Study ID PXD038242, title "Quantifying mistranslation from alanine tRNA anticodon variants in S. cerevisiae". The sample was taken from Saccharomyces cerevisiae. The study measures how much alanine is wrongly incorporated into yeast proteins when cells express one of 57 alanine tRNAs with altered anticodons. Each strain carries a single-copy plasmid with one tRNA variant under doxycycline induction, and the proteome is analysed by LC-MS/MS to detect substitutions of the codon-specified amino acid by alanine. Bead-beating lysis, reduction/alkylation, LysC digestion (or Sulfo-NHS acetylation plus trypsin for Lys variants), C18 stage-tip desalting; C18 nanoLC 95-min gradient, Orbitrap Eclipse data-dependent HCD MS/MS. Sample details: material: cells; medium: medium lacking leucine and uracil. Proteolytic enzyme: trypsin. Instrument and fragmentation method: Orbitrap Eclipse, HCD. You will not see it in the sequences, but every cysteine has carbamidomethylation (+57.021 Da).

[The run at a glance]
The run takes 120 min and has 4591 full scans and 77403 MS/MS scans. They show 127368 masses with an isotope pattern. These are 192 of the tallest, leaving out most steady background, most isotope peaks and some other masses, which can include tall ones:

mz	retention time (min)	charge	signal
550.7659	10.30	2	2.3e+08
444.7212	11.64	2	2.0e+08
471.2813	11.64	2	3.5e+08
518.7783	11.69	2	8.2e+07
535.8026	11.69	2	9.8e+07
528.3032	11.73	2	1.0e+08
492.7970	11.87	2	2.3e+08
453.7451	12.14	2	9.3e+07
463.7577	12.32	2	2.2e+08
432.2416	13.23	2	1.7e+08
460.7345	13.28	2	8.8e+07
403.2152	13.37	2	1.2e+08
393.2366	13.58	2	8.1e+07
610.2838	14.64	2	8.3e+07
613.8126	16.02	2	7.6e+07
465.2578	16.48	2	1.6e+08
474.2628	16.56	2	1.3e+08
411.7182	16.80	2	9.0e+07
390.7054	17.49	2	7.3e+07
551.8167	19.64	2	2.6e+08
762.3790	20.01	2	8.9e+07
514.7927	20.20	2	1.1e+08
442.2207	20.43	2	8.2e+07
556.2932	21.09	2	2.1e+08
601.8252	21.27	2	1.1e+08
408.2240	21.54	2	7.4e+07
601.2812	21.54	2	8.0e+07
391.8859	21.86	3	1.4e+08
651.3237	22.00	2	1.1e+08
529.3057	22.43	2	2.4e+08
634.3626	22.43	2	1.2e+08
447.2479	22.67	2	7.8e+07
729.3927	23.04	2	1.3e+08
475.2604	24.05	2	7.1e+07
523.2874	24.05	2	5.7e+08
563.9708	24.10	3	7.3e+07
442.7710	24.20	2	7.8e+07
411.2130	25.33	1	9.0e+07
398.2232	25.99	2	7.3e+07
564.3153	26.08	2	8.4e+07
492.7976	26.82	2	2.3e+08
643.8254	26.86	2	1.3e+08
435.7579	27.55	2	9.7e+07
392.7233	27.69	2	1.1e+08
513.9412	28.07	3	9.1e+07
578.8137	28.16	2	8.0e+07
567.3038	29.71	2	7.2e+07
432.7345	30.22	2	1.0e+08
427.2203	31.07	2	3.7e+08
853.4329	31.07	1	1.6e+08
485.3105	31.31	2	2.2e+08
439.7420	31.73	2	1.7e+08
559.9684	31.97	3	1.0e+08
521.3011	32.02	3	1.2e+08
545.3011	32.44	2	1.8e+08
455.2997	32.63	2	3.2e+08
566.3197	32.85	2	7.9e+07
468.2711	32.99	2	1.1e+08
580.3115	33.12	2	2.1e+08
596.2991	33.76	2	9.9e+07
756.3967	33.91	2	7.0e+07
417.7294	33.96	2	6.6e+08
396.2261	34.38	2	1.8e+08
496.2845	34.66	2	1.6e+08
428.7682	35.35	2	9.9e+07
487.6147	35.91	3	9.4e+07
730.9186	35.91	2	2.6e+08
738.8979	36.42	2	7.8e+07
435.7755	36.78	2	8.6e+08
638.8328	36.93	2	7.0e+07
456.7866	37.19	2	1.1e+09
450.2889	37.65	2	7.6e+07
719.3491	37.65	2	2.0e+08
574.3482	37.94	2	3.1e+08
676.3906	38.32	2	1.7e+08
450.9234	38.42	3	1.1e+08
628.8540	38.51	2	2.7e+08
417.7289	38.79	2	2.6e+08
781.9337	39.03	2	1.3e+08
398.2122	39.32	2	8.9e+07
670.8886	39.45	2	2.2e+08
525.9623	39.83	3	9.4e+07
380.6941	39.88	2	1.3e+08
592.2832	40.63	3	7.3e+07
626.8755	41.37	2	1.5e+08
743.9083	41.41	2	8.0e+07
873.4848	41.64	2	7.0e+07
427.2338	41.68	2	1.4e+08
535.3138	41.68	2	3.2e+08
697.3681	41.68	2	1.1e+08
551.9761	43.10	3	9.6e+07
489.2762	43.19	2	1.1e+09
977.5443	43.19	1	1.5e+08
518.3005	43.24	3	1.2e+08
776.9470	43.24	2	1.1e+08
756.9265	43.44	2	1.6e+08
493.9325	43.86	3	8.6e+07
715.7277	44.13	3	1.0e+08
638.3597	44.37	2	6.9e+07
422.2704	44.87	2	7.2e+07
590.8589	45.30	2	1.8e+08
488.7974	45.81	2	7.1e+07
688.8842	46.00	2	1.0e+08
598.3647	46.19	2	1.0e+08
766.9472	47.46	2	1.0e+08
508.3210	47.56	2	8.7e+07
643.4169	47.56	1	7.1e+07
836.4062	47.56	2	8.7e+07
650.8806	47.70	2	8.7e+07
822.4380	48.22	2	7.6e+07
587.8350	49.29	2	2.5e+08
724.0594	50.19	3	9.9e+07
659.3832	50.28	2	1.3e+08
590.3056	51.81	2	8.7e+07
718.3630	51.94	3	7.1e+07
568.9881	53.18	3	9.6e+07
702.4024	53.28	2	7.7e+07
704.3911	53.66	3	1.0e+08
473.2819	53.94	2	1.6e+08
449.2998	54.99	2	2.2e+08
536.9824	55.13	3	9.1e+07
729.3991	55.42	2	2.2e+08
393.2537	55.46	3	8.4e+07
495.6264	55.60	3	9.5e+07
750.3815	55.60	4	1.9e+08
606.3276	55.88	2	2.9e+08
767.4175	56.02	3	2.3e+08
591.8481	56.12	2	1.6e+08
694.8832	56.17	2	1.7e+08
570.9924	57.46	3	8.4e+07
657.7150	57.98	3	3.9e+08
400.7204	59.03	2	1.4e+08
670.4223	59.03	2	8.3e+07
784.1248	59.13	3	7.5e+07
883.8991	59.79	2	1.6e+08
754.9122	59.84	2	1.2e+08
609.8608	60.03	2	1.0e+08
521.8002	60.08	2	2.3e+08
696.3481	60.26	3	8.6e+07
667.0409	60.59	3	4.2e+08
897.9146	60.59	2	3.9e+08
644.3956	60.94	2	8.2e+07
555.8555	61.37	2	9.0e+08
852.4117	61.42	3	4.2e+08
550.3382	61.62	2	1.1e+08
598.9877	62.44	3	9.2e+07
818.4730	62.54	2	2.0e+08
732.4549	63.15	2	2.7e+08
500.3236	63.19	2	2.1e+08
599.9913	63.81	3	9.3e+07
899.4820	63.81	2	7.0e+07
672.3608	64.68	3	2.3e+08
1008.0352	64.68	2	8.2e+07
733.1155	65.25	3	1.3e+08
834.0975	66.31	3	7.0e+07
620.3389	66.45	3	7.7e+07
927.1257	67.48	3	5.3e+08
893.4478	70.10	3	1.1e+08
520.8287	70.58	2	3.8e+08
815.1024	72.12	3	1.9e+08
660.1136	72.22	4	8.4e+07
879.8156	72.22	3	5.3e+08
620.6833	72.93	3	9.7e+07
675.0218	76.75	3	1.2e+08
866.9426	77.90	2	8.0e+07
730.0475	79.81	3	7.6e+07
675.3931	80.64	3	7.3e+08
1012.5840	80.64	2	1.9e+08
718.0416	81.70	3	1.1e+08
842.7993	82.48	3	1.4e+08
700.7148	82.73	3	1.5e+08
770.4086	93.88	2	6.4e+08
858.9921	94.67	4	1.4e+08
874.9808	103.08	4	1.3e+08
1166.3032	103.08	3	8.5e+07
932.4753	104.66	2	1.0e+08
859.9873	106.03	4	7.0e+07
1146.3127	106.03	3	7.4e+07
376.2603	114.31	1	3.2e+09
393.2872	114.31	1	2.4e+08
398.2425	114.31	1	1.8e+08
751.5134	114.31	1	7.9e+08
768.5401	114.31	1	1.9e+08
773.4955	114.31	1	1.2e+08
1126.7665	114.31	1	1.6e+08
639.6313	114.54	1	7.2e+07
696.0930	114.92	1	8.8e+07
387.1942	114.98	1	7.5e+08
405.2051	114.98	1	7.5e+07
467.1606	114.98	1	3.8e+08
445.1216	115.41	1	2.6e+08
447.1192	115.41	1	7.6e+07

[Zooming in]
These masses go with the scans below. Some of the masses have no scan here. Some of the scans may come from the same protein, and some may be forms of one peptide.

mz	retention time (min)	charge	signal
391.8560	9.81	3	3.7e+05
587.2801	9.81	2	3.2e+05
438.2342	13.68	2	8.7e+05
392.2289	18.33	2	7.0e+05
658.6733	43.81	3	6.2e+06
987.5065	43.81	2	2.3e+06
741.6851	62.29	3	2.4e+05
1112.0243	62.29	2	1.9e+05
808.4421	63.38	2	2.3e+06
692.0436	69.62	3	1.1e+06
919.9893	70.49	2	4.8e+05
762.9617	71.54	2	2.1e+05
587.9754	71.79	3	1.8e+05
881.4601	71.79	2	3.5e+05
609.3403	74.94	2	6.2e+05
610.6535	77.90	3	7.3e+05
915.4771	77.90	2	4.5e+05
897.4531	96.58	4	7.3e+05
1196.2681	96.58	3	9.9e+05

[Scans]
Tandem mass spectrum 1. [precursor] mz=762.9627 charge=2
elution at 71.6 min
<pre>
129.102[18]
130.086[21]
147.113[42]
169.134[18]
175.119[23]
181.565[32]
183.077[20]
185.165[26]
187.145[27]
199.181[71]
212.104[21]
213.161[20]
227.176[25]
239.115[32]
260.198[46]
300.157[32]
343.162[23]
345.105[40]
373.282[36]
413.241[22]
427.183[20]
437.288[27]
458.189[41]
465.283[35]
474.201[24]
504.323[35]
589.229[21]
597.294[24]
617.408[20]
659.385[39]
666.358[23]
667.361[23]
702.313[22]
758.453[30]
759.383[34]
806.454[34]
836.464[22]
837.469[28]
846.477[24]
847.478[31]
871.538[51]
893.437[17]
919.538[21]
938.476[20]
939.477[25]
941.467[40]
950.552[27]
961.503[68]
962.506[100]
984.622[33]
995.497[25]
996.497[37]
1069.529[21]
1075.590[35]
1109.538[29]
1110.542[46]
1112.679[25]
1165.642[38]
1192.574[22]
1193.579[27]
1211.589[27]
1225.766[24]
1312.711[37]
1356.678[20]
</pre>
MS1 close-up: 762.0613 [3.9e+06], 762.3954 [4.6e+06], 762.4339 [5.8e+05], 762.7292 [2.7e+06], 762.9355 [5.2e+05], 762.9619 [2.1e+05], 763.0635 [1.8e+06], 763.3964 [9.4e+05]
Possible sequences: {"K[+42.0106]ELQILVGSQLVR": "90%"}
Source protein: Vacuolar protein sorting-associated protein 35 (VPS35, P34110)
Annotated peaks:
<pre>
129.102[18] (?)
130.086[21] (?)
147.113[42] (?)
169.134[18] (?)
175.119[23] (y1)
181.565[32] (?)
183.077[20] (?)
185.165[26] (?)
187.145[27] (?)
199.181[71] (?)
212.104[21] (?)
213.161[20] (?)
227.176[25] (?)
239.115[32] (?)
260.198[46] (?)
300.157[32] (b2)
343.162[23] (?)
345.105[40] (?)
373.282[36] (?)
413.241[22] (b3)
427.183[20] (?)
437.288[27] (?)
458.189[41] (?)
465.283[35] (?)
474.201[24] (?)
504.323[35] (?)
589.229[21] (?)
597.294[24] (?)
617.408[20] (?)
659.385[39] (y6)
666.358[23] (?)
667.361[23] (?)
702.313[22] (?)
758.453[30] (y7)
759.383[34] (?)
806.454[34] (?)
836.464[22] (?)
837.469[28] (?)
846.477[24] (?)
847.478[31] (?)
871.538[51] (y8)
893.437[17] (?)
919.538[21] (?)
938.476[20] (?)
939.477[25] (?)
941.467[40] (?)
950.552[27] (?)
961.503[68] (?)
962.506[100] (?)
984.622[33] (y9)
995.497[25] (?)
996.497[37] (?)
1069.529[21] (?)
1075.590[35] (?)
1109.538[29] (?)
1110.542[46] (?)
1112.679[25] (y10)
1165.642[38] (?)
1192.574[22] (?)
1193.579[27] (?)
1211.589[27] (?)
1225.766[24] (y11)
1312.711[37] (?)
1356.678[20] (?)
</pre>

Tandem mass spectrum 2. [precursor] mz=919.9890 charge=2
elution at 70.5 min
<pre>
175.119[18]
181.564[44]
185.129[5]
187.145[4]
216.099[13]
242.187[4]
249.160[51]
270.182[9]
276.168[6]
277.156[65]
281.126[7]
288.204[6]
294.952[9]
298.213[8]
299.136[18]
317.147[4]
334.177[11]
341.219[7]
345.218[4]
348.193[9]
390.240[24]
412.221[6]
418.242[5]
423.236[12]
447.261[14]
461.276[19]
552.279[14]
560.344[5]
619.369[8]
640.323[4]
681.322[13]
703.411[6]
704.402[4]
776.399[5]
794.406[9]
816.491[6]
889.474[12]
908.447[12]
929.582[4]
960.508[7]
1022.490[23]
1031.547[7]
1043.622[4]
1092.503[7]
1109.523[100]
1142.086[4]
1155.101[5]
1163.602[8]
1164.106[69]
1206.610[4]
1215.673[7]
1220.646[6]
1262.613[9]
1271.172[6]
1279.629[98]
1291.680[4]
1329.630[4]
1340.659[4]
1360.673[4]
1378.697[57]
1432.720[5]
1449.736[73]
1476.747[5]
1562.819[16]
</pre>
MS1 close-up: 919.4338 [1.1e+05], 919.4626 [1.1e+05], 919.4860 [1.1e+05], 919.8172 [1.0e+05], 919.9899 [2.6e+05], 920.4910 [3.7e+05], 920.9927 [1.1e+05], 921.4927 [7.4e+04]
Possible sequences: {"YLIAVK[+42.0106]SNNLEEFTR": "99%"}
Source protein: Protein CAJ1 (CAJ1, P39101)
Annotated peaks:
<pre>
175.119[18] (y1)
181.564[44] (?)
185.129[5] (int. IA)
187.145[4] (?)
216.099[13] (?)
242.187[4] (int. VK[+42.0106]-CO)
249.160[51] (a2)
270.182[9] (int. VK[+42.0106])
276.168[6] (y2)
277.156[65] (b2)
281.126[7] (?)
288.204[6] (?)
294.952[9] (?)
298.213[8] (int. LIA)
299.136[18] (?)
317.147[4] (?)
334.177[11] (?)
341.219[7] (int. AVK[+42.0106])
345.218[4] (?)
348.193[9] (?)
390.240[24] (b3)
412.221[6] (?)
418.242[5] (?)
423.236[12] (y3)
447.261[14] (?)
461.276[19] (b4)
552.279[14] (y4)
560.344[5] (b5)
619.369[8] (?)
640.323[4] (y10^2)
681.322[13] (y5)
703.411[6] (?)
704.402[4] (?)
776.399[5] (y6-H2O)
794.406[9] (y6)
816.491[6] (?)
889.474[12] (?)
908.447[12] (y7)
929.582[4] (?)
960.508[7] (?)
1022.490[23] (y8)
1031.547[7] (?)
1043.622[4] (?)
1092.503[7] (y9-NH3)
1109.523[100] (y9)
1142.086[4] (?)
1155.101[5] (?)
1163.602[8] (?)
1164.106[69] (?)
1206.610[4] (?)
1215.673[7] (?)
1220.646[6] (?)
1262.613[9] (y10-NH3)
1271.172[6] (?)
1279.629[98] (y10)
1291.680[4] (?)
1329.630[4] (?)
1340.659[4] (?)
1360.673[4] (?)
1378.697[57] (y11)
1432.720[5] (y12-NH3)
1449.736[73] (y12)
1476.747[5] (?)
1562.819[16] (y13)
</pre>

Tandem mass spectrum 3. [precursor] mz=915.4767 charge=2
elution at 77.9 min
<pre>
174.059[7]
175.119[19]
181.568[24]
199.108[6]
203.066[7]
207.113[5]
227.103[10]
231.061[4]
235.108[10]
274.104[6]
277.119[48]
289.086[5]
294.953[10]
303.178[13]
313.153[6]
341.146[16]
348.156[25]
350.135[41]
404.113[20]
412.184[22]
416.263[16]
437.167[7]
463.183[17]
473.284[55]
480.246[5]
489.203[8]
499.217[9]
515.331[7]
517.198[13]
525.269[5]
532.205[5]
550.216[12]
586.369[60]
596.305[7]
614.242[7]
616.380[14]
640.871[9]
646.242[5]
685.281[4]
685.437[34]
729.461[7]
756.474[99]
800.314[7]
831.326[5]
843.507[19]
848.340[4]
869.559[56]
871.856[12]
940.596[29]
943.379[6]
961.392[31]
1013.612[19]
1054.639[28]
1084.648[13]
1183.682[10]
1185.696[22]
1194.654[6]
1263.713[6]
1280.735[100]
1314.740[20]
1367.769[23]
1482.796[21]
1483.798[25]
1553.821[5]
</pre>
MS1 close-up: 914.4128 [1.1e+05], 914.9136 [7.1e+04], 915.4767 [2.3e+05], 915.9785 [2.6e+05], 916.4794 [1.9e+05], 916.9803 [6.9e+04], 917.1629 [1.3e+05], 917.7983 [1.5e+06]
Possible sequences: {"[+42.0106]-AYADSPENAIAVIK[+42.0106]QR": "99%"}
Source protein: Vacuolar protein sorting-associated protein 35 (VPS35, P34110)
Annotated peaks:
<pre>
174.059[7] (?)
175.119[19] (y1)
181.568[24] (?)
199.108[6] (int. PE-CO)
203.066[7] (int. DS)
207.113[5] (int. YA-CO)
227.103[10] (int. PE)
231.061[4] (?)
235.108[10] (int. YA)
274.104[6] (int. ADS)
277.119[48] (b2)
289.086[5] (?)
294.953[10] (?)
303.178[13] (y2)
313.153[6] (?)
341.146[16] (int. PEN)
348.156[25] (b3)
350.135[41] (int. YAD)
404.113[20] (?)
412.184[22] (int. PENA)
416.263[16] (?)
437.167[7] (int. YADS)
463.183[17] (b4)
473.284[55] (y3)
480.246[5] (?)
489.203[8] (?)
499.217[9] (?)
515.331[7] (?)
517.198[13] (?)
525.269[5] (int. PENAI)
532.205[5] (b5-H2O)
550.216[12] (b5)
586.369[60] (y4)
596.305[7] (int. PENAIA)
614.242[7] (?)
616.380[14] (?)
640.871[9] (y11^2)
646.242[5] (?)
685.281[4] (?)
685.437[34] (y5)
729.461[7] (?)
756.474[99] (y6)
800.314[7] (?)
831.326[5] (?)
843.507[19] (?)
848.340[4] (?)
869.559[56] (y7)
871.856[12] (?)
940.596[29] (y8)
943.379[6] (b9-H2O)
961.392[31] (b9)
1013.612[19] (?)
1054.639[28] (y9)
1084.648[13] (?)
1183.682[10] (y10)
1185.696[22] (?)
1194.654[6] (?)
1263.713[6] (y11-NH3)
1280.735[100] (y11)
1314.740[20] (?)
1367.769[23] (y12)
1482.796[21] (y13)
1483.798[25] (y13 M+1)
1553.821[5] (y14)
</pre>

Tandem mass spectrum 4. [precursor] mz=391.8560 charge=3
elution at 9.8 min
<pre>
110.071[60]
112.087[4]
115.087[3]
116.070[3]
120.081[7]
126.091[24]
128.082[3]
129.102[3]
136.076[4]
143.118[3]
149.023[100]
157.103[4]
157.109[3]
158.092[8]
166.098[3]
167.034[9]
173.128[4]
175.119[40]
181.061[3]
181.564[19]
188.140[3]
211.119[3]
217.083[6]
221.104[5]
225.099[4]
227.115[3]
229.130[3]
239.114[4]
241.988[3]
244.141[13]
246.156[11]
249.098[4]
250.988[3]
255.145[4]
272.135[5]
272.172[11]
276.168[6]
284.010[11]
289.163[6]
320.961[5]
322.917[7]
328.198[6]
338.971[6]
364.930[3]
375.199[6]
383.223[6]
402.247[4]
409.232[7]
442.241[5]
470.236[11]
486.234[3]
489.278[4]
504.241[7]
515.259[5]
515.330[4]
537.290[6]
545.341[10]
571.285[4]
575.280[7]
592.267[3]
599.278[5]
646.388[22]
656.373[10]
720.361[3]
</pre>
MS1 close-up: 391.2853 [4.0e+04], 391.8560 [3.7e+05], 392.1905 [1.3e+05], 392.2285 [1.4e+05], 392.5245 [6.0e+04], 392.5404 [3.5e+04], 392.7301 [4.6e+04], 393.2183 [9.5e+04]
Possible sequences: {"RSPEEAEEAR": "99%"}
Source protein: Protein CAJ1 (CAJ1, P39101)
Annotated peaks:
<pre>
110.071[60] (?)
112.087[4] (immonium R-NH3)
115.087[3] (?)
116.070[3] (?)
120.081[7] (?)
126.091[24] (?)
128.082[3] (?)
129.102[3] (?)
136.076[4] (?)
143.118[3] (?)
149.023[100] (?)
157.103[4] (?)
157.109[3] (y1-H2O)
158.092[8] (y1-NH3)
166.098[3] (?)
167.034[9] (?)
173.128[4] (?)
175.119[40] (y1)
181.061[3] (?)
181.564[19] (?)
188.140[3] (?)
211.119[3] (?)
217.083[6] (?)
221.104[5] (?)
225.099[4] (?)
227.115[3] (b2-NH3)
229.130[3] (y2-NH3)
239.114[4] (?)
241.988[3] (?)
244.141[13] (b2)
246.156[11] (y2)
249.098[4] (?)
250.988[3] (?)
255.145[4] (?)
272.135[5] (?)
272.172[11] (?)
276.168[6] (?)
284.010[11] (?)
289.163[6] (?)
320.961[5] (?)
322.917[7] (?)
328.198[6] (?)
338.971[6] (?)
364.930[3] (?)
375.199[6] (y3)
383.223[6] (?)
402.247[4] (?)
409.232[7] (?)
442.241[5] (a4)
470.236[11] (b4)
486.234[3] (y4-H2O)
489.278[4] (?)
504.241[7] (y4)
515.259[5] (?)
515.330[4] (?)
537.290[6] (?)
545.341[10] (?)
571.285[4] (a5)
575.280[7] (y5)
592.267[3] (?)
599.278[5] (b5)
646.388[22] (?)
656.373[10] (?)
720.361[3] (?)
</pre>

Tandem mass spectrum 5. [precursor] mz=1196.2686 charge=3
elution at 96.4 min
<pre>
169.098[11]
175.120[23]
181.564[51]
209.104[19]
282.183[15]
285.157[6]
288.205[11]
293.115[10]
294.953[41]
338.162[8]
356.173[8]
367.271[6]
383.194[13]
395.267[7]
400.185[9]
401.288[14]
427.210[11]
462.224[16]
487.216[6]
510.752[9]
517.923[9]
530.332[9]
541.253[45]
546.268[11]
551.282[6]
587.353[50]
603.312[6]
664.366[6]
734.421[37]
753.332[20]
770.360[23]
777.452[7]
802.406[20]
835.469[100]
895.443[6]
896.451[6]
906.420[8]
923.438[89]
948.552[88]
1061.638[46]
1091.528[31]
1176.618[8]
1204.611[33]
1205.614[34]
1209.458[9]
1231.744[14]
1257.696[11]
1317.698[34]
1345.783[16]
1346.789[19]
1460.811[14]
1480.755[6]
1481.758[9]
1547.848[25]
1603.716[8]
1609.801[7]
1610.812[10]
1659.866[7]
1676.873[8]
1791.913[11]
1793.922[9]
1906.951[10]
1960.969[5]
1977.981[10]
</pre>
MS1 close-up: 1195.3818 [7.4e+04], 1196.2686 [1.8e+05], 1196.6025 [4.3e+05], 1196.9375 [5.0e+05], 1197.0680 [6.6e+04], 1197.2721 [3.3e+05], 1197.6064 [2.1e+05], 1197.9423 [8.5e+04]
Possible sequences: {"HAFANPDK[+42.0106]PALIYEADDESDNK[+42.0106]IITFGELLR": "90%"}
Source protein: Acetyl-coenzyme A synthetase 2 (ACS2, P52910)
Annotated peaks:
<pre>
169.098[11] (int. PA)
175.120[23] (y1)
181.564[51] (?)
209.104[19] (b2)
282.183[15] (int. PAL)
285.157[6] (int. NK[+42.0106])
288.205[11] (y2)
293.115[10] (int. YE)
294.953[41] (?)
338.162[8] (b3-H2O)
356.173[8] (b3)
367.271[6] (?)
383.194[13] (int. PDK[+42.0106])
395.267[7] (int. PALI)
400.185[9] (int. DNK[+42.0106])
401.288[14] (y3)
427.210[11] (b4)
462.224[16] (b8^2)
487.216[6] (int. SDNK[+42.0106])
510.752[9] (b9^2)
517.923[9] (?)
530.332[9] (y4)
541.253[45] (b5)
546.268[11] (b10^2)
551.282[6] (int. PDK[+42.0106]PA)
587.353[50] (y5)
603.312[6] (?)
664.366[6] (int. PDK[+42.0106]PAL)
734.421[37] (y6)
753.332[20] (b7)
770.360[23] (?)
777.452[7] (?)
802.406[20] (?)
835.469[100] (y7)
895.443[6] (a8)
896.451[6] (a8 M+1)
906.420[8] (b8-NH3)
923.438[89] (b8)
948.552[88] (y8)
1061.638[46] (y9)
1091.528[31] (b10)
1176.618[8] (a11)
1204.611[33] (b11)
1205.614[34] (b11 M+1)
1209.458[9] (?)
1231.744[14] (y10)
1257.696[11] (?)
1317.698[34] (b12)
1345.783[16] (y11)
1346.789[19] (y11 M+1)
1460.811[14] (y12)
1480.755[6] (b13)
1481.758[9] (b13 M+1)
1547.848[25] (y13)
1603.716[8] (?)
1609.801[7] (b14)
1610.812[10] (b14 M+1)
1659.866[7] (y14-NH3)
1676.873[8] (?)
1791.913[11] (y15)
1793.922[9] (?)
1906.951[10] (y16)
1960.969[5] (y17-NH3)
1977.981[10] (y17)
</pre>

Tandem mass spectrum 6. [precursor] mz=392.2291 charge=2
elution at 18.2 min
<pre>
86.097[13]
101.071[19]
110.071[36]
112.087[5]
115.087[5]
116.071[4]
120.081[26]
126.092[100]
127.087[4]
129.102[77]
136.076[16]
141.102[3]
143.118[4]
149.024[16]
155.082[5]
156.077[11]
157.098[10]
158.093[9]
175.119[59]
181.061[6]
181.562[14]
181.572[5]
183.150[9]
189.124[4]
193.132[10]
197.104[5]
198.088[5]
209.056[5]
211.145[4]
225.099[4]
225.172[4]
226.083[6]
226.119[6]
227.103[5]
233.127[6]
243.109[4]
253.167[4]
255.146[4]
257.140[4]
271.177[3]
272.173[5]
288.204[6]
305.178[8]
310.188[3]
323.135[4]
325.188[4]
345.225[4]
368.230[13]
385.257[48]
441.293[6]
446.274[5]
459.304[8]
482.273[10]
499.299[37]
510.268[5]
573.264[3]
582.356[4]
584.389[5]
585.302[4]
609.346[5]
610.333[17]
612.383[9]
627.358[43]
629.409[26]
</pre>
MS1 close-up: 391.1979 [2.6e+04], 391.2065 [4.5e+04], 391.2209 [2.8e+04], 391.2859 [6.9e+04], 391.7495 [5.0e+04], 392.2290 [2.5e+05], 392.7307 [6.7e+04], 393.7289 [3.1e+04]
Possible sequences: {"GVQNPIR": "99%"}
Source protein: Vacuolar protein sorting-associated protein 35 (VPS35, P34110)
Annotated peaks:
<pre>
86.097[13] (immonium L/I)
101.071[19] (immonium Q)
110.071[36] (?)
112.087[5] (immonium R-NH3)
115.087[5] (?)
116.071[4] (?)
120.081[26] (?)
126.092[100] (?)
127.087[4] (?)
129.102[77] (a2)
136.076[16] (?)
141.102[3] (?)
143.118[4] (?)
149.024[16] (?)
155.082[5] (?)
156.077[11] (?)
157.098[10] (b2)
158.093[9] (y1-NH3)
175.119[59] (y1)
181.061[6] (?)
181.562[14] (?)
181.572[5] (?)
183.150[9] (int. PI-CO)
189.124[4] (?)
193.132[10] (?)
197.104[5] (?)
198.088[5] (?)
209.056[5] (?)
211.145[4] (int. PI)
225.099[4] (?)
225.172[4] (?)
226.083[6] (?)
226.119[6] (?)
227.103[5] (?)
233.127[6] (?)
243.109[4] (int. QN)
253.167[4] (?)
255.146[4] (?)
257.140[4] (?)
271.177[3] (y2-NH3)
272.173[5] (?)
288.204[6] (y2)
305.178[8] (?)
310.188[3] (?)
323.135[4] (?)
325.188[4] (int. NPI)
345.225[4] (?)
368.230[13] (y3-NH3)
385.257[48] (y3)
441.293[6] (?)
446.274[5] (?)
459.304[8] (?)
482.273[10] (y4-NH3)
499.299[37] (y4)
510.268[5] (?)
573.264[3] (?)
582.356[4] (?)
584.389[5] (?)
585.302[4] (?)
609.346[5] (?)
610.333[17] (y5-NH3)
612.383[9] (?)
627.358[43] (y5)
629.409[26] (?)
</pre>

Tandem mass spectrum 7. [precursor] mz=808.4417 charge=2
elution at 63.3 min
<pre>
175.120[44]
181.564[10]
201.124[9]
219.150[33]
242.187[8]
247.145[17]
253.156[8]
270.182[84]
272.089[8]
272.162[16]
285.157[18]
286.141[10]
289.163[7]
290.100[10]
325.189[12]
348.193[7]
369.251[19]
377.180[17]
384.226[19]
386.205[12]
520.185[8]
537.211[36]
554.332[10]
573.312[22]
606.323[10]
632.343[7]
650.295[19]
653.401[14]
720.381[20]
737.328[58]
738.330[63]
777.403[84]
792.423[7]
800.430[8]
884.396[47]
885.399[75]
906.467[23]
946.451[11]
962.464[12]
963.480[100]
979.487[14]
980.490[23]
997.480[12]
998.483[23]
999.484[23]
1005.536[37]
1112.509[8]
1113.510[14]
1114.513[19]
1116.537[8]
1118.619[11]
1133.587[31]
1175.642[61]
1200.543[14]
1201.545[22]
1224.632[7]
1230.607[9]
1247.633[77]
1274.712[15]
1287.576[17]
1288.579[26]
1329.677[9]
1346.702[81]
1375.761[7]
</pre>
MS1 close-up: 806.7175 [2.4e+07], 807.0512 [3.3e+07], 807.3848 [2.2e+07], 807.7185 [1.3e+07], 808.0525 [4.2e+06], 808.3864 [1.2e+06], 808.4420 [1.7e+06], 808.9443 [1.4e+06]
Possible sequences: {"K[+42.0106]VVNEIIDILM[+15.9949]DR": "45%"}
Source protein: Vacuolar protein sorting-associated protein 35 (VPS35, P34110), if the peptide is right
Annotated peaks:
<pre>
175.120[44] (y1)
181.564[10] (?)
201.124[9] (?)
219.150[33] (?)
242.187[8] (a2)
247.145[17] (?)
253.156[8] (b2-NH3)
270.182[84] (b2)
272.089[8] (?)
272.162[16] (?)
285.157[18] (?)
286.141[10] (?)
289.163[7] (?)
290.100[10] (?)
325.189[12] (?)
348.193[7] (?)
369.251[19] (b3)
377.180[17] (?)
384.226[19] (?)
386.205[12] (?)
520.185[8] (?)
537.211[36] (?)
554.332[10] (?)
573.312[22] (?)
606.323[10] (?)
632.343[7] (?)
650.295[19] (?)
653.401[14] (?)
720.381[20] (?)
737.328[58] (?)
738.330[63] (?)
777.403[84] (?)
792.423[7] (?)
800.430[8] (?)
884.396[47] (?)
885.399[75] (?)
906.467[23] (?)
946.451[11] (?)
962.464[12] (?)
963.480[100] (?)
979.487[14] (?)
980.490[23] (?)
997.480[12] (?)
998.483[23] (?)
999.484[23] (?)
1005.536[37] (?)
1112.509[8] (?)
1113.510[14] (?)
1114.513[19] (?)
1116.537[8] (?)
1118.619[11] (?)
1133.587[31] (y9)
1175.642[61] (?)
1200.543[14] (?)
1201.545[22] (?)
1224.632[7] (?)
1230.607[9] (y10-NH3)
1247.633[77] (y10)
1274.712[15] (?)
1287.576[17] (?)
1288.579[26] (?)
1329.677[9] (y11-NH3)
1346.702[81] (y11)
1375.761[7] (?)
</pre>
Probable co-eluting peptide: GALTVGIVNSVGSSISR/2 at m/z 808.96, with 606.32 [y6], 792.42 [y8], 906.47 [y9], 1005.54 [y10], 1118.62 [y11], 1175.64 [y12], 1274.71 [y13], 1375.76 [y14]

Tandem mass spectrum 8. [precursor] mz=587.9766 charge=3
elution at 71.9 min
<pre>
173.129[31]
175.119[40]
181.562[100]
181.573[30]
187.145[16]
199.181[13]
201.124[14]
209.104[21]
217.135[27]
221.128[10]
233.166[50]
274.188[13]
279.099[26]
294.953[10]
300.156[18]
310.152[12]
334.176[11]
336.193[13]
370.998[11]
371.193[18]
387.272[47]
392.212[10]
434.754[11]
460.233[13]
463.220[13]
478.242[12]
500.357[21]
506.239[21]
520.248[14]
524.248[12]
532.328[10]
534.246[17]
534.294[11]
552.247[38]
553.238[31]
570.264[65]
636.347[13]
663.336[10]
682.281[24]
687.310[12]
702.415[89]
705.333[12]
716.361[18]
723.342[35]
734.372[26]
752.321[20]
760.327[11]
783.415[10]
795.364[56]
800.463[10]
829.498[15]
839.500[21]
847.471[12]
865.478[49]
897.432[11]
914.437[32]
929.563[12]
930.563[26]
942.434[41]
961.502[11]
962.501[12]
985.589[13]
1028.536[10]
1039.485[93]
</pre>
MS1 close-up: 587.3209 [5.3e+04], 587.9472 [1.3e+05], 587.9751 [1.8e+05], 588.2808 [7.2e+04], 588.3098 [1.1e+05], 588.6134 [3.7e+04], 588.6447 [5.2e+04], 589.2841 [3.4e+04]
Possible sequences: {"SLYK[+42.0106]EAYYDSLIVR": "99%"}
Source protein: Vacuolar protein sorting-associated protein 35 (VPS35, P34110)
Annotated peaks:
<pre>
173.129[31] (a2)
175.119[40] (y1)
181.562[100] (?)
181.573[30] (?)
187.145[16] (?)
199.181[13] (?)
201.124[14] (b2)
209.104[21] (?)
217.135[27] (?)
221.128[10] (?)
233.166[50] (?)
274.188[13] (y2)
279.099[26] (?)
294.953[10] (?)
300.156[18] (?)
310.152[12] (?)
334.176[11] (?)
336.193[13] (a3)
370.998[11] (?)
371.193[18] (int. K[+42.0106]EA)
387.272[47] (y3)
392.212[10] (?)
434.754[11] (?)
460.233[13] (?)
463.220[13] (int. YK[+42.0106]E)
478.242[12] (?)
500.357[21] (y4)
506.239[21] (?)
520.248[14] (?)
524.248[12] (?)
532.328[10] (?)
534.246[17] (?)
534.294[11] (b4)
552.247[38] (?)
553.238[31] (?)
570.264[65] (?)
636.347[13] (?)
663.336[10] (b5)
682.281[24] (?)
687.310[12] (?)
702.415[89] (y6)
705.333[12] (?)
716.361[18] (b6-H2O)
723.342[35] (?)
734.372[26] (b6)
752.321[20] (?)
760.327[11] (?)
783.415[10] (?)
795.364[56] (?)
800.463[10] (?)
829.498[15] (?)
839.500[21] (?)
847.471[12] (y7-H2O)
865.478[49] (y7)
897.432[11] (b7)
914.437[32] (?)
929.563[12] (?)
930.563[26] (?)
942.434[41] (?)
961.502[11] (?)
962.501[12] (?)
985.589[13] (?)
1028.536[10] (y8)
1039.485[93] (?)
</pre>

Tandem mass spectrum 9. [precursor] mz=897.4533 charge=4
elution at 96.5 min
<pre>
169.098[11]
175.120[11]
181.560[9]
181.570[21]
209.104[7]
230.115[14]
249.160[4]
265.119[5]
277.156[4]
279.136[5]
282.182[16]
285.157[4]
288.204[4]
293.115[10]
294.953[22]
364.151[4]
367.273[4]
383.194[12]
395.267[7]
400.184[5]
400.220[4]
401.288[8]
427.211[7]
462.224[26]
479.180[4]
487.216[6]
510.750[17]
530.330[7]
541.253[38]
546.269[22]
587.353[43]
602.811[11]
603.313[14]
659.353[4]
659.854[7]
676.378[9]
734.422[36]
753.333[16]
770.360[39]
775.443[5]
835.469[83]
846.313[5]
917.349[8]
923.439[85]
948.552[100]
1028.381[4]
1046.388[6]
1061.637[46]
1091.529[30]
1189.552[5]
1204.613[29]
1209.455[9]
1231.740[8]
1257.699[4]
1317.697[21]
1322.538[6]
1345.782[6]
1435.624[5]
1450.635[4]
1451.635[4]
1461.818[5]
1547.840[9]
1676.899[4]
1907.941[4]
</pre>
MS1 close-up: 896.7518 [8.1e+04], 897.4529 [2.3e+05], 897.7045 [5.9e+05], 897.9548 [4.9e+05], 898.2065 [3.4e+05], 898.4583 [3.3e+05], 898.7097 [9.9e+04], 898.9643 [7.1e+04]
The same neutral mass as scan 5, in a different charge state and at about the same time. Recurring here: that scan's y5, y6, y7, y8, y9, y10, y11 and y13.
Possible sequences: {"HAFANPDK[+42.0106]PALIYEADDESDNK[+42.0106]IITFGELLR": "90%"}
Source protein: Acetyl-coenzyme A synthetase 2 (ACS2, P52910)
Annotated peaks:
<pre>
169.098[11] (int. PA)
175.120[11] (y1)
181.560[9] (?)
181.570[21] (?)
209.104[7] (b2)
230.115[14] (?)
249.160[4] (int. IY-CO)
265.119[5] (int. YE-CO)
277.156[4] (int. IY)
279.136[5] (?)
282.182[16] (int. PAL)
285.157[4] (int. NK[+42.0106])
288.204[4] (y2)
293.115[10] (int. YE)
294.953[22] (?)
364.151[4] (int. YEA)
367.273[4] (?)
383.194[12] (int. PDK[+42.0106])
395.267[7] (int. PALI)
400.184[5] (int. DNK[+42.0106])
400.220[4] (?)
401.288[8] (y3)
427.211[7] (b4)
462.224[26] (b8^2)
479.180[4] (int. YEAD)
487.216[6] (int. SDNK[+42.0106])
510.750[17] (b9^2)
530.330[7] (y4)
541.253[38] (b5)
546.269[22] (b10^2)
587.353[43] (y5)
602.811[11] (b11^2)
603.313[14] (b11^2 M+1)
659.353[4] (b12^2)
659.854[7] (b12^2 M+1)
676.378[9] (?)
734.422[36] (y6)
753.333[16] (b7)
770.360[39] (?)
775.443[5] (?)
835.469[83] (y7)
846.313[5] (?)
917.349[8] (?)
923.439[85] (b8)
948.552[100] (y8)
1028.381[4] (?)
1046.388[6] (?)
1061.637[46] (y9)
1091.529[30] (b10)
1189.552[5] (?)
1204.613[29] (b11)
1209.455[9] (?)
1231.740[8] (y10)
1257.699[4] (?)
1317.697[21] (b12)
1322.538[6] (?)
1345.782[6] (y11)
1435.624[5] (?)
1450.635[4] (?)
1451.635[4] (?)
1461.818[5] (?)
1547.840[9] (y13)
1676.899[4] (y14)
1907.941[4] (?)
</pre>

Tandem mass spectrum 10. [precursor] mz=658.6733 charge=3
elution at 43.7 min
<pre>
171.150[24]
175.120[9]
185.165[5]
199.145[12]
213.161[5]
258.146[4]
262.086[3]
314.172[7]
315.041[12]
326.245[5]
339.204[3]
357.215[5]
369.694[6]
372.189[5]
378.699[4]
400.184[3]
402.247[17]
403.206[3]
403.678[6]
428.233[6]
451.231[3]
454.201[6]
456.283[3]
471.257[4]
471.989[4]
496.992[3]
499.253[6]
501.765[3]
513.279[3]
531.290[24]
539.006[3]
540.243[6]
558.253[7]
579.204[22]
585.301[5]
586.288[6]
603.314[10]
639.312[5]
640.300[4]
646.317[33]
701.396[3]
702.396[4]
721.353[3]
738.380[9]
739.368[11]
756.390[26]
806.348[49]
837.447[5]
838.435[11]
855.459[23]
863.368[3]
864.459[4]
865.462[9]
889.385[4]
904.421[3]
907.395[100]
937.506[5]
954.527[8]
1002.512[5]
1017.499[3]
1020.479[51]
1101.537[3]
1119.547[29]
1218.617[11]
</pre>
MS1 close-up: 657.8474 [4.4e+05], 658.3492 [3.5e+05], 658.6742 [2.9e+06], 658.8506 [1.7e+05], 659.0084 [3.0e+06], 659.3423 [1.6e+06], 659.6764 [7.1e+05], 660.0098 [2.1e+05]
Possible sequences: {"VVDANSK[+42.0106]VVITCDEGK[+42.0106]R": "90%"}
Source protein: Acetyl-coenzyme A synthetase 2 (ACS2, P52910)
Annotated peaks:
<pre>
171.150[24] (a2)
175.120[9] (y1)
185.165[5] (int. VI-CO)
199.145[12] (b2)
213.161[5] (int. VI)
258.146[4] (int. SK[+42.0106])
262.086[3] (int. TC)
314.172[7] (b3)
315.041[12] (?)
326.245[5] (?)
339.204[3] (int. SK[+42.0106]V-H2O)
357.215[5] (int. SK[+42.0106]V)
369.694[6] (b7-H2O^2)
372.189[5] (int. NSK[+42.0106])
378.699[4] (b7^2)
400.184[3] (int. VDAN)
402.247[17] (y3)
403.206[3] (?)
403.678[6] (y6^2)
428.233[6] (b8^2)
451.231[3] (?)
454.201[6] (y7^2)
456.283[3] (int. SK[+42.0106]VV)
471.257[4] (a5)
471.989[4] (?)
496.992[3] (?)
499.253[6] (b5)
501.765[3] (?)
513.279[3] (y4-H2O)
531.290[24] (y4)
539.006[3] (?)
540.243[6] (?)
558.253[7] (?)
579.204[22] (?)
585.301[5] (?)
586.288[6] (b6)
603.314[10] (?)
639.312[5] (?)
640.300[4] (?)
646.317[33] (y5)
701.396[3] (?)
702.396[4] (?)
721.353[3] (?)
738.380[9] (y12^2)
739.368[11] (b7-NH3)
756.390[26] (b7)
806.348[49] (y6)
837.447[5] (b8-H2O)
838.435[11] (b8-NH3)
855.459[23] (b8)
863.368[3] (?)
864.459[4] (?)
865.462[9] (?)
889.385[4] (y7-H2O)
904.421[3] (?)
907.395[100] (y7)
937.506[5] (b9-NH3)
954.527[8] (b9)
1002.512[5] (?)
1017.499[3] (?)
1020.479[51] (y8)
1101.537[3] (y9-H2O)
1119.547[29] (y9)
1218.617[11] (y10)
</pre>

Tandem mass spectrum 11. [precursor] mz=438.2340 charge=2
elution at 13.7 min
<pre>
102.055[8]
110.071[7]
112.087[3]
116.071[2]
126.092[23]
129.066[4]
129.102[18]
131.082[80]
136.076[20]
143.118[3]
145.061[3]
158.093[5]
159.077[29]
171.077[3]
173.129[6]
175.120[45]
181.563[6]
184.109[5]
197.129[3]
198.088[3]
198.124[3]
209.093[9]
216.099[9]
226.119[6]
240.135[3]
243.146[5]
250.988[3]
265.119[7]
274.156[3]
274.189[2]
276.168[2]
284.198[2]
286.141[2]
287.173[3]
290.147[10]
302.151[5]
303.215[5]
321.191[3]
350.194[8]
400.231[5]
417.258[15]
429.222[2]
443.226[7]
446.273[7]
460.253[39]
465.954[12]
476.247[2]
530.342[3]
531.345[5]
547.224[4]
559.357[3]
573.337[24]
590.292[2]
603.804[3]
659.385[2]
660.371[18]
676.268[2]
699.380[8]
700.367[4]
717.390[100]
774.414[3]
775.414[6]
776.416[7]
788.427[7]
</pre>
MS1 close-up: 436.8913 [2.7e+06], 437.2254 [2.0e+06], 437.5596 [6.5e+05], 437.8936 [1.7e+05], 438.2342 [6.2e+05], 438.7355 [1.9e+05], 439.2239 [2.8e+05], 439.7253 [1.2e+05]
Possible sequences: {"SAGSLK[+42.0106]DR": "99%"}
Source protein: Acetyl-coenzyme A synthetase 2 (ACS2, P52910)
Annotated peaks:
<pre>
102.055[8] (?)
110.071[7] (?)
112.087[3] (immonium R-NH3)
116.071[2] (?)
126.092[23] (immonium K(ac)-NH3)
129.066[4] (int. AG)
129.102[18] (?)
131.082[80] (a2)
136.076[20] (?)
143.118[3] (immonium K(ac))
145.061[3] (int. GS)
158.093[5] (y1-NH3)
159.077[29] (b2)
171.077[3] (?)
173.129[6] (?)
175.120[45] (y1)
181.563[6] (?)
184.109[5] (?)
197.129[3] (?)
198.088[3] (b3-H2O)
198.124[3] (?)
209.093[9] (?)
216.099[9] (b3)
226.119[6] (?)
240.135[3] (?)
243.146[5] (?)
250.988[3] (?)
265.119[7] (?)
274.156[3] (?)
274.189[2] (?)
276.168[2] (?)
284.198[2] (int. LK[+42.0106])
286.141[2] (int. K[+42.0106]D)
287.173[3] (y4^2)
290.147[10] (y2)
302.151[5] (?)
303.215[5] (?)
321.191[3] (?)
350.194[8] (y6-H2O^2)
400.231[5] (?)
417.258[15] (?)
429.222[2] (?)
443.226[7] (y3-NH3)
446.273[7] (?)
460.253[39] (y3)
465.954[12] (?)
476.247[2] (?)
530.342[3] (?)
531.345[5] (?)
547.224[4] (?)
559.357[3] (?)
573.337[24] (y4)
590.292[2] (?)
603.804[3] (?)
659.385[2] (?)
660.371[18] (y5)
676.268[2] (?)
699.380[8] (y6-H2O)
700.367[4] (y6-NH3)
717.390[100] (y6)
774.414[3] (?)
775.414[6] (?)
776.416[7] (?)
788.427[7] (y7)
</pre>

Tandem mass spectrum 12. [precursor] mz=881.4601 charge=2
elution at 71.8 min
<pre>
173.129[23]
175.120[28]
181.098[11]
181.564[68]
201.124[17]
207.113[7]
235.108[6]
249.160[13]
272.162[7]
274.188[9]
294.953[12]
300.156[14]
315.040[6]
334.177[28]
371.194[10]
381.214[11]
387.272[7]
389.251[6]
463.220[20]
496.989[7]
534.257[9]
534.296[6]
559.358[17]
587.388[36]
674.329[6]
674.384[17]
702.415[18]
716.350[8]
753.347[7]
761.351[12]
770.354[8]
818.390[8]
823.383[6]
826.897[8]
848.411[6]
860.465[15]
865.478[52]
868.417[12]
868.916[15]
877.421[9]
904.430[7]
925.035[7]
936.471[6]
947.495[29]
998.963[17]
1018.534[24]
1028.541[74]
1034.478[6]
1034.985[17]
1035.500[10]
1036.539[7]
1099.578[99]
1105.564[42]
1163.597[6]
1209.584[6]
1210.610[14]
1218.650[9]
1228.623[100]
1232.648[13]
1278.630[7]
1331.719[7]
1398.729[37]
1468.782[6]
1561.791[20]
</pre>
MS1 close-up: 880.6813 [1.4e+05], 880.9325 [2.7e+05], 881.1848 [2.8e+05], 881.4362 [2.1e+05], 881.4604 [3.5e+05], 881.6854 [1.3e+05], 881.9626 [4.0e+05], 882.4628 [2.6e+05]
Same neutral mass as scan 8, in a different charge state and at about the same time. Recurring here: that scan's b2, b4, y1, y2, y3, y6, y7 and y8.
Possible sequences: {"SLYK[+42.0106]EAYYDSLIVR": "99%"}
Source protein: Vacuolar protein sorting-associated protein 35 (VPS35, P34110)
Annotated peaks:
<pre>
173.129[23] (a2)
175.120[28] (y1)
181.098[11] (?)
181.564[68] (?)
201.124[17] (b2)
207.113[7] (int. AY-CO)
235.108[6] (int. AY)
249.160[13] (?)
272.162[7] (int. K[+42.0106]E-CO)
274.188[9] (y2)
294.953[12] (?)
300.156[14] (int. K[+42.0106]E)
315.040[6] (?)
334.177[28] (int. YK[+42.0106])
371.194[10] (int. K[+42.0106]EA)
381.214[11] (?)
387.272[7] (y3)
389.251[6] (?)
463.220[20] (int. YK[+42.0106]E)
496.989[7] (?)
534.257[9] (int. YK[+42.0106]EA)
534.296[6] (b4)
559.358[17] (?)
587.388[36] (y5)
674.329[6] (?)
674.384[17] (?)
702.415[18] (y6)
716.350[8] (?)
753.347[7] (?)
761.351[12] (?)
770.354[8] (?)
818.390[8] (?)
823.383[6] (?)
826.897[8] (?)
848.411[6] (?)
860.465[15] (?)
865.478[52] (y7)
868.417[12] (?)
868.916[15] (?)
877.421[9] (?)
904.430[7] (?)
925.035[7] (?)
936.471[6] (?)
947.495[29] (?)
998.963[17] (?)
1018.534[24] (?)
1028.541[74] (y8)
1034.478[6] (?)
1034.985[17] (?)
1035.500[10] (?)
1036.539[7] (?)
1099.578[99] (y9)
1105.564[42] (?)
1163.597[6] (?)
1209.584[6] (?)
1210.610[14] (y10-H2O)
1218.650[9] (?)
1228.623[100] (y10)
1232.648[13] (?)
1278.630[7] (?)
1331.719[7] (?)
1398.729[37] (y11)
1468.782[6] (?)
1561.791[20] (y12)
</pre>

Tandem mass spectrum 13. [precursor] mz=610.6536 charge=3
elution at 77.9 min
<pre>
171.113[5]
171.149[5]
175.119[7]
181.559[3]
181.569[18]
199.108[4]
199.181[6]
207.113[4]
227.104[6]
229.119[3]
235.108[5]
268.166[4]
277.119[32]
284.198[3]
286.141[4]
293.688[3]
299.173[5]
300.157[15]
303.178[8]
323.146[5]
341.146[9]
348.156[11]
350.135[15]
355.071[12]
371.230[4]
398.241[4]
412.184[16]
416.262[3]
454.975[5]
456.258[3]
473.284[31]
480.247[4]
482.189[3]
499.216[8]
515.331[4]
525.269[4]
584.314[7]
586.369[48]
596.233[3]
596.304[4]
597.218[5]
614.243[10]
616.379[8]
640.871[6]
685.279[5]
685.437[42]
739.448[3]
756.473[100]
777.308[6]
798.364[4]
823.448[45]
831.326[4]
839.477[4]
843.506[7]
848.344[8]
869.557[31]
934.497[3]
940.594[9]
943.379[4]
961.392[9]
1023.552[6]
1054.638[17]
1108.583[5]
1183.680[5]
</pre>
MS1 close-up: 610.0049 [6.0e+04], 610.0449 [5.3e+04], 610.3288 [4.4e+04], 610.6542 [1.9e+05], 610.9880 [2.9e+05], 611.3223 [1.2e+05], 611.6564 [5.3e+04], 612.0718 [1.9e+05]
Same neutral mass as scan 3, at another charge and at about the same time. The peaks in common include scan 3's y4, y5, y6, y7, y8, y9, y10 and y11^2.
Possible sequences: {"[+42.0106]-AYADSPENAIAVIK[+42.0106]QR": "99%"}
Source protein: Vacuolar protein sorting-associated protein 35 (VPS35, P34110)
Annotated peaks:
<pre>
171.113[5] (int. AV)
171.149[5] (?)
175.119[7] (y1)
181.559[3] (?)
181.569[18] (?)
199.108[4] (int. PE-CO)
199.181[6] (?)
207.113[4] (int. YA-CO)
227.104[6] (int. PE)
229.119[3] (?)
235.108[5] (int. YA)
268.166[4] (?)
277.119[32] (b2)
284.198[3] (int. IK[+42.0106])
286.141[4] (?)
293.688[3] (y4^2)
299.173[5] (int. K[+42.0106]Q)
300.157[15] (?)
303.178[8] (y2)
323.146[5] (?)
341.146[9] (int. PEN)
348.156[11] (b3)
350.135[15] (int. YAD)
355.071[12] (?)
371.230[4] (?)
398.241[4] (?)
412.184[16] (int. PENA)
416.262[3] (?)
454.975[5] (?)
456.258[3] (y3-NH3)
473.284[31] (y3)
480.247[4] (?)
482.189[3] (?)
499.216[8] (?)
515.331[4] (?)
525.269[4] (int. PENAI)
584.314[7] (?)
586.369[48] (y4)
596.233[3] (?)
596.304[4] (int. PENAIA)
597.218[5] (?)
614.243[10] (?)
616.379[8] (?)
640.871[6] (y11^2)
685.279[5] (?)
685.437[42] (y5)
739.448[3] (y6-NH3)
756.473[100] (y6)
777.308[6] (?)
798.364[4] (?)
823.448[45] (?)
831.326[4] (?)
839.477[4] (?)
843.506[7] (?)
848.344[8] (?)
869.557[31] (y7)
934.497[3] (?)
940.594[9] (y8)
943.379[4] (b9-H2O)
961.392[9] (b9)
1023.552[6] (?)
1054.638[17] (y9)
1108.583[5] (?)
1183.680[5] (y10)
</pre>

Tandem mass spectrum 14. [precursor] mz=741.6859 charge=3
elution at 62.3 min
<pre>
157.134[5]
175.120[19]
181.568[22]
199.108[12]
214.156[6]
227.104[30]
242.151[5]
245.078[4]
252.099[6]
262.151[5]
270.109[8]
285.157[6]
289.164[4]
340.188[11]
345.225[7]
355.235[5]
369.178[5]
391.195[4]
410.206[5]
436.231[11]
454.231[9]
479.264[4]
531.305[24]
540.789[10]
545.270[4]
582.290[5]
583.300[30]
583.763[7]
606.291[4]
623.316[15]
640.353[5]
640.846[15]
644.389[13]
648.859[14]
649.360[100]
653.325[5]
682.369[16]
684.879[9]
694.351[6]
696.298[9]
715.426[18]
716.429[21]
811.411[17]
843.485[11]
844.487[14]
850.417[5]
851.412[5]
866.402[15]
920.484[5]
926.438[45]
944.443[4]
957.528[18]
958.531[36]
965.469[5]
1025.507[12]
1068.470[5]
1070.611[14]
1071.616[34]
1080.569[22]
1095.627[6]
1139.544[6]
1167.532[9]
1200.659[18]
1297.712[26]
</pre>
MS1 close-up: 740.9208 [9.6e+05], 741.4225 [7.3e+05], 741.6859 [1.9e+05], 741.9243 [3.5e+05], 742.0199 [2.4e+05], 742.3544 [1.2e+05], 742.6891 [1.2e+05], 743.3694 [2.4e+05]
Possible sequences: {"SGPPANVASSDTNVDEVFFNR": "99%"}
Source protein: Vacuolar protein sorting-associated protein 35 (VPS35, P34110)
Annotated peaks:
<pre>
157.134[5] (?)
175.120[19] (y1)
181.568[22] (?)
199.108[12] (?)
214.156[6] (?)
227.104[30] (?)
242.151[5] (?)
245.078[4] (?)
252.099[6] (?)
262.151[5] (?)
270.109[8] (?)
285.157[6] (int. ANV)
289.164[4] (y2)
340.188[11] (?)
345.225[7] (?)
355.235[5] (?)
369.178[5] (?)
391.195[4] (?)
410.206[5] (b5)
436.231[11] (y3)
454.231[9] (?)
479.264[4] (int. PPANV)
531.305[24] (?)
540.789[10] (?)
545.270[4] (?)
582.290[5] (?)
583.300[30] (y4)
583.763[7] (?)
606.291[4] (b7-NH3)
623.316[15] (b7)
640.353[5] (?)
640.846[15] (?)
644.389[13] (?)
648.859[14] (?)
649.360[100] (?)
653.325[5] (?)
682.369[16] (y5)
684.879[9] (?)
694.351[6] (b8)
696.298[9] (?)
715.426[18] (?)
716.429[21] (?)
811.411[17] (y6)
843.485[11] (?)
844.487[14] (?)
850.417[5] (?)
851.412[5] (?)
866.402[15] (?)
920.484[5] (?)
926.438[45] (y7)
944.443[4] (?)
957.528[18] (?)
958.531[36] (?)
965.469[5] (?)
1025.507[12] (y8)
1068.470[5] (?)
1070.611[14] (?)
1071.616[34] (?)
1080.569[22] (?)
1095.627[6] (?)
1139.544[6] (y9)
1167.532[9] (?)
1200.659[18] (?)
1297.712[26] (?)
</pre>

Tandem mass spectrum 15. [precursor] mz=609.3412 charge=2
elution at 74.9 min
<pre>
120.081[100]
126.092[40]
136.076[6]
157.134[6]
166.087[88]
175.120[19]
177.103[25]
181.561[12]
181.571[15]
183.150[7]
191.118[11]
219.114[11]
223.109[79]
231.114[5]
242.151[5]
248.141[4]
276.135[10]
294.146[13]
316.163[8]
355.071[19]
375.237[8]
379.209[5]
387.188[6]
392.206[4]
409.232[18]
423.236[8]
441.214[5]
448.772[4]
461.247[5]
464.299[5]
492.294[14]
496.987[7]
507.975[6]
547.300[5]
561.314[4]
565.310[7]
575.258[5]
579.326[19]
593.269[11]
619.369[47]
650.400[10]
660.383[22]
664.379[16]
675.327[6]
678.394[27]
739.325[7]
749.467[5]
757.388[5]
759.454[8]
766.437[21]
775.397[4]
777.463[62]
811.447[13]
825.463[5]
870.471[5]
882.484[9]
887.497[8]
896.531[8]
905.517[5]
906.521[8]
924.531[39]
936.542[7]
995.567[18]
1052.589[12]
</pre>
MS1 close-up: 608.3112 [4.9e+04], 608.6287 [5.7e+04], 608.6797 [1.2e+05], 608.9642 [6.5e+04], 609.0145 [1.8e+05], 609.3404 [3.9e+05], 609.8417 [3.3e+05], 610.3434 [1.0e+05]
Possible sequences: {"IGAIHSVVFAGF": "98%"}
Source protein: Acetyl-coenzyme A synthetase 2 (ACS2, P52910) (or a close relative)
Annotated peaks:
<pre>
120.081[100] (immonium F)
126.092[40] (?)
136.076[6] (?)
157.134[6] (?)
166.087[88] (y1)
175.120[19] (?)
177.103[25] (?)
181.561[12] (?)
181.571[15] (?)
183.150[7] (?)
191.118[11] (int. FA-CO)
219.114[11] (int. FA)
223.109[79] (y2)
231.114[5] (?)
242.151[5] (b3)
248.141[4] (?)
276.135[10] (y3-H2O)
294.146[13] (y3)
316.163[8] (?)
355.071[19] (?)
375.237[8] (?)
379.209[5] (int. GAIH)
387.188[6] (?)
392.206[4] (?)
409.232[18] (?)
423.236[8] (int. HSVV)
441.214[5] (y4)
448.772[4] (?)
461.247[5] (?)
464.299[5] (a5)
492.294[14] (b5)
496.987[7] (?)
507.975[6] (?)
547.300[5] (?)
561.314[4] (b6-H2O)
565.310[7] (?)
575.258[5] (?)
579.326[19] (b6)
593.269[11] (?)
619.369[47] (?)
650.400[10] (a7)
660.383[22] (b7-H2O)
664.379[16] (?)
675.327[6] (?)
678.394[27] (b7)
739.325[7] (?)
749.467[5] (a8)
757.388[5] (?)
759.454[8] (b8-H2O)
766.437[21] (?)
775.397[4] (?)
777.463[62] (b8)
811.447[13] (?)
825.463[5] (?)
870.471[5] (?)
882.484[9] (?)
887.497[8] (?)
896.531[8] (a9)
905.517[5] (?)
906.521[8] (b9-H2O)
924.531[39] (b9)
936.542[7] (?)
995.567[18] (b10)
1052.589[12] (b11)
</pre>

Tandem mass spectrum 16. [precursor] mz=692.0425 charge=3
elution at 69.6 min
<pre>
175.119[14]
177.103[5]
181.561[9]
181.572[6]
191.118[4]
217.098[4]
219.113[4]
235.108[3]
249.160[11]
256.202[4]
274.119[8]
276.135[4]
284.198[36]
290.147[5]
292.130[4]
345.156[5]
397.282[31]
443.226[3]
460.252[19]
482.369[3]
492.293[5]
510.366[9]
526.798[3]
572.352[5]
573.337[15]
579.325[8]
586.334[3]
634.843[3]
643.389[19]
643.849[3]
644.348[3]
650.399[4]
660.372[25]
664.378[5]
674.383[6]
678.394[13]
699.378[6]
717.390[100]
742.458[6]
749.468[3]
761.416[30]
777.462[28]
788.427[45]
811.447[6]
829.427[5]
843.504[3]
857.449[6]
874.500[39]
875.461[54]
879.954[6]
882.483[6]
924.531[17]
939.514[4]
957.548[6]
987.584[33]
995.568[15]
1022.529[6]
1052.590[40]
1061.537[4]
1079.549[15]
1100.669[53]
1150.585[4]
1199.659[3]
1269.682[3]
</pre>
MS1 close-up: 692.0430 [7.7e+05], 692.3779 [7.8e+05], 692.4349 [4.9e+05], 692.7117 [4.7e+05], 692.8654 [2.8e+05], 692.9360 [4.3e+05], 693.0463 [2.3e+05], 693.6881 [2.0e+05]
Compared with scan 11, the neutral mass is about 1198.65 Da heavier. The peaks in common include scan 11's y1, y2, y3, y4, y5, y6 and y7.
Possible sequences: {"IGAIHSVVFAGFSAGSLK[+42.0106]DR": "99%"}
Source protein: Acetyl-coenzyme A synthetase 2 (ACS2, P52910)
Annotated peaks:
<pre>
175.119[14] (y1)
177.103[5] (?)
181.561[9] (?)
181.572[6] (?)
191.118[4] (int. FA-CO)
217.098[4] (int. FS-H2O)
219.113[4] (int. FA)
235.108[3] (int. FS)
249.160[11] (?)
256.202[4] (int. LK[+42.0106]-CO)
274.119[8] (int. GFS-H2O)
276.135[4] (int. FAG)
284.198[36] (int. LK[+42.0106])
290.147[5] (y2)
292.130[4] (int. GFS)
345.156[5] (?)
397.282[31] (?)
443.226[3] (y3-NH3)
460.252[19] (y3)
482.369[3] (?)
492.293[5] (b5)
510.366[9] (?)
526.798[3] (b11^2)
572.352[5] (?)
573.337[15] (y4)
579.325[8] (b6)
586.334[3] (?)
634.843[3] (b13-H2O^2)
643.389[19] (?)
643.849[3] (b13^2)
644.348[3] (b13^2 M+1)
650.399[4] (a7)
660.372[25] (y5)
664.378[5] (?)
674.383[6] (?)
678.394[13] (b7)
699.378[6] (y6-H2O)
717.390[100] (y6)
742.458[6] (?)
749.468[3] (a8)
761.416[30] (?)
777.462[28] (b8)
788.427[45] (y7)
811.447[6] (?)
829.427[5] (?)
843.504[3] (?)
857.449[6] (y8-H2O)
874.500[39] (?)
875.461[54] (y8)
879.954[6] (?)
882.483[6] (?)
924.531[17] (b9)
939.514[4] (?)
957.548[6] (?)
987.584[33] (?)
995.568[15] (b10)
1022.529[6] (y9)
1052.590[40] (b11)
1061.537[4] (y10-H2O)
1079.549[15] (y10)
1100.669[53] (?)
1150.585[4] (y11)
1199.659[3] (b12)
1269.682[3] (?)
</pre>

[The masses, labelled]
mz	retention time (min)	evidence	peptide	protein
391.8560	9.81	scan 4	RSPEEAEEAR	CAJ1
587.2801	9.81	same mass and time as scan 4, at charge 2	RSPEEAEEAR	CAJ1
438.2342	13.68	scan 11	SAGSLK[+42.0106]DR	ACS2
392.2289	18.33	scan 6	GVQNPIR	VPS35
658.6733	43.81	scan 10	VVDANSK[+42.0106]VVITCDEGK[+42.0106]R	ACS2
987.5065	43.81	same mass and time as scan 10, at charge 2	VVDANSK[+42.0106]VVITCDEGK[+42.0106]R	ACS2
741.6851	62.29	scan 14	SGPPANVASSDTNVDEVFFNR	VPS35
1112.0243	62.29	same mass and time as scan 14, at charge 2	SGPPANVASSDTNVDEVFFNR	VPS35
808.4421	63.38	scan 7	K[+42.0106]VVNEIIDILM[+15.9949]DR (only a guess)	VPS35, if the peptide is right
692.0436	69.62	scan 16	IGAIHSVVFAGFSAGSLK[+42.0106]DR	ACS2
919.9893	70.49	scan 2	YLIAVK[+42.0106]SNNLEEFTR	CAJ1
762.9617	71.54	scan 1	K[+42.0106]ELQILVGSQLVR	VPS35
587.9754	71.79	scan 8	SLYK[+42.0106]EAYYDSLIVR	VPS35
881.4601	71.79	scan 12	SLYK[+42.0106]EAYYDSLIVR	VPS35
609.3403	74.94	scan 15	IGAIHSVVFAGF	ACS2 (or a close relative)
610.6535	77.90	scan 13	[+42.0106]-AYADSPENAIAVIK[+42.0106]QR	VPS35
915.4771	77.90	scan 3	[+42.0106]-AYADSPENAIAVIK[+42.0106]QR	VPS35
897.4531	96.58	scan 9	HAFANPDK[+42.0106]PALIYEADDESDNK[+42.0106]IITFGELLR	ACS2
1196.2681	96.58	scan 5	HAFANPDK[+42.0106]PALIYEADDESDNK[+42.0106]IITFGELLR	ACS2

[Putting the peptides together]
- Scans 1, 3, 6, 8, 12, 13 and 14: 5 peptides of Vacuolar protein sorting-associated protein 35 (VPS35, P34110). These scans cover residues 2-17, 130-136, 195-207, 498-518 and 706-719 of its 944 residues. Scan 7 may belong here too.
- Scans 2 and 4: 2 peptides of Protein CAJ1 (CAJ1, P39101). These scans cover residues 194-208 and 361-370 of its 391 residues.
- Scans 5, 9, 10, 11, 15 and 16: 5 peptides of Acetyl-coenzyme A synthetase 2 (ACS2, P52910). These scans cover residues 100-130 and 170-206 of its 683 residues. 1 of the peptides could also come from a close relative.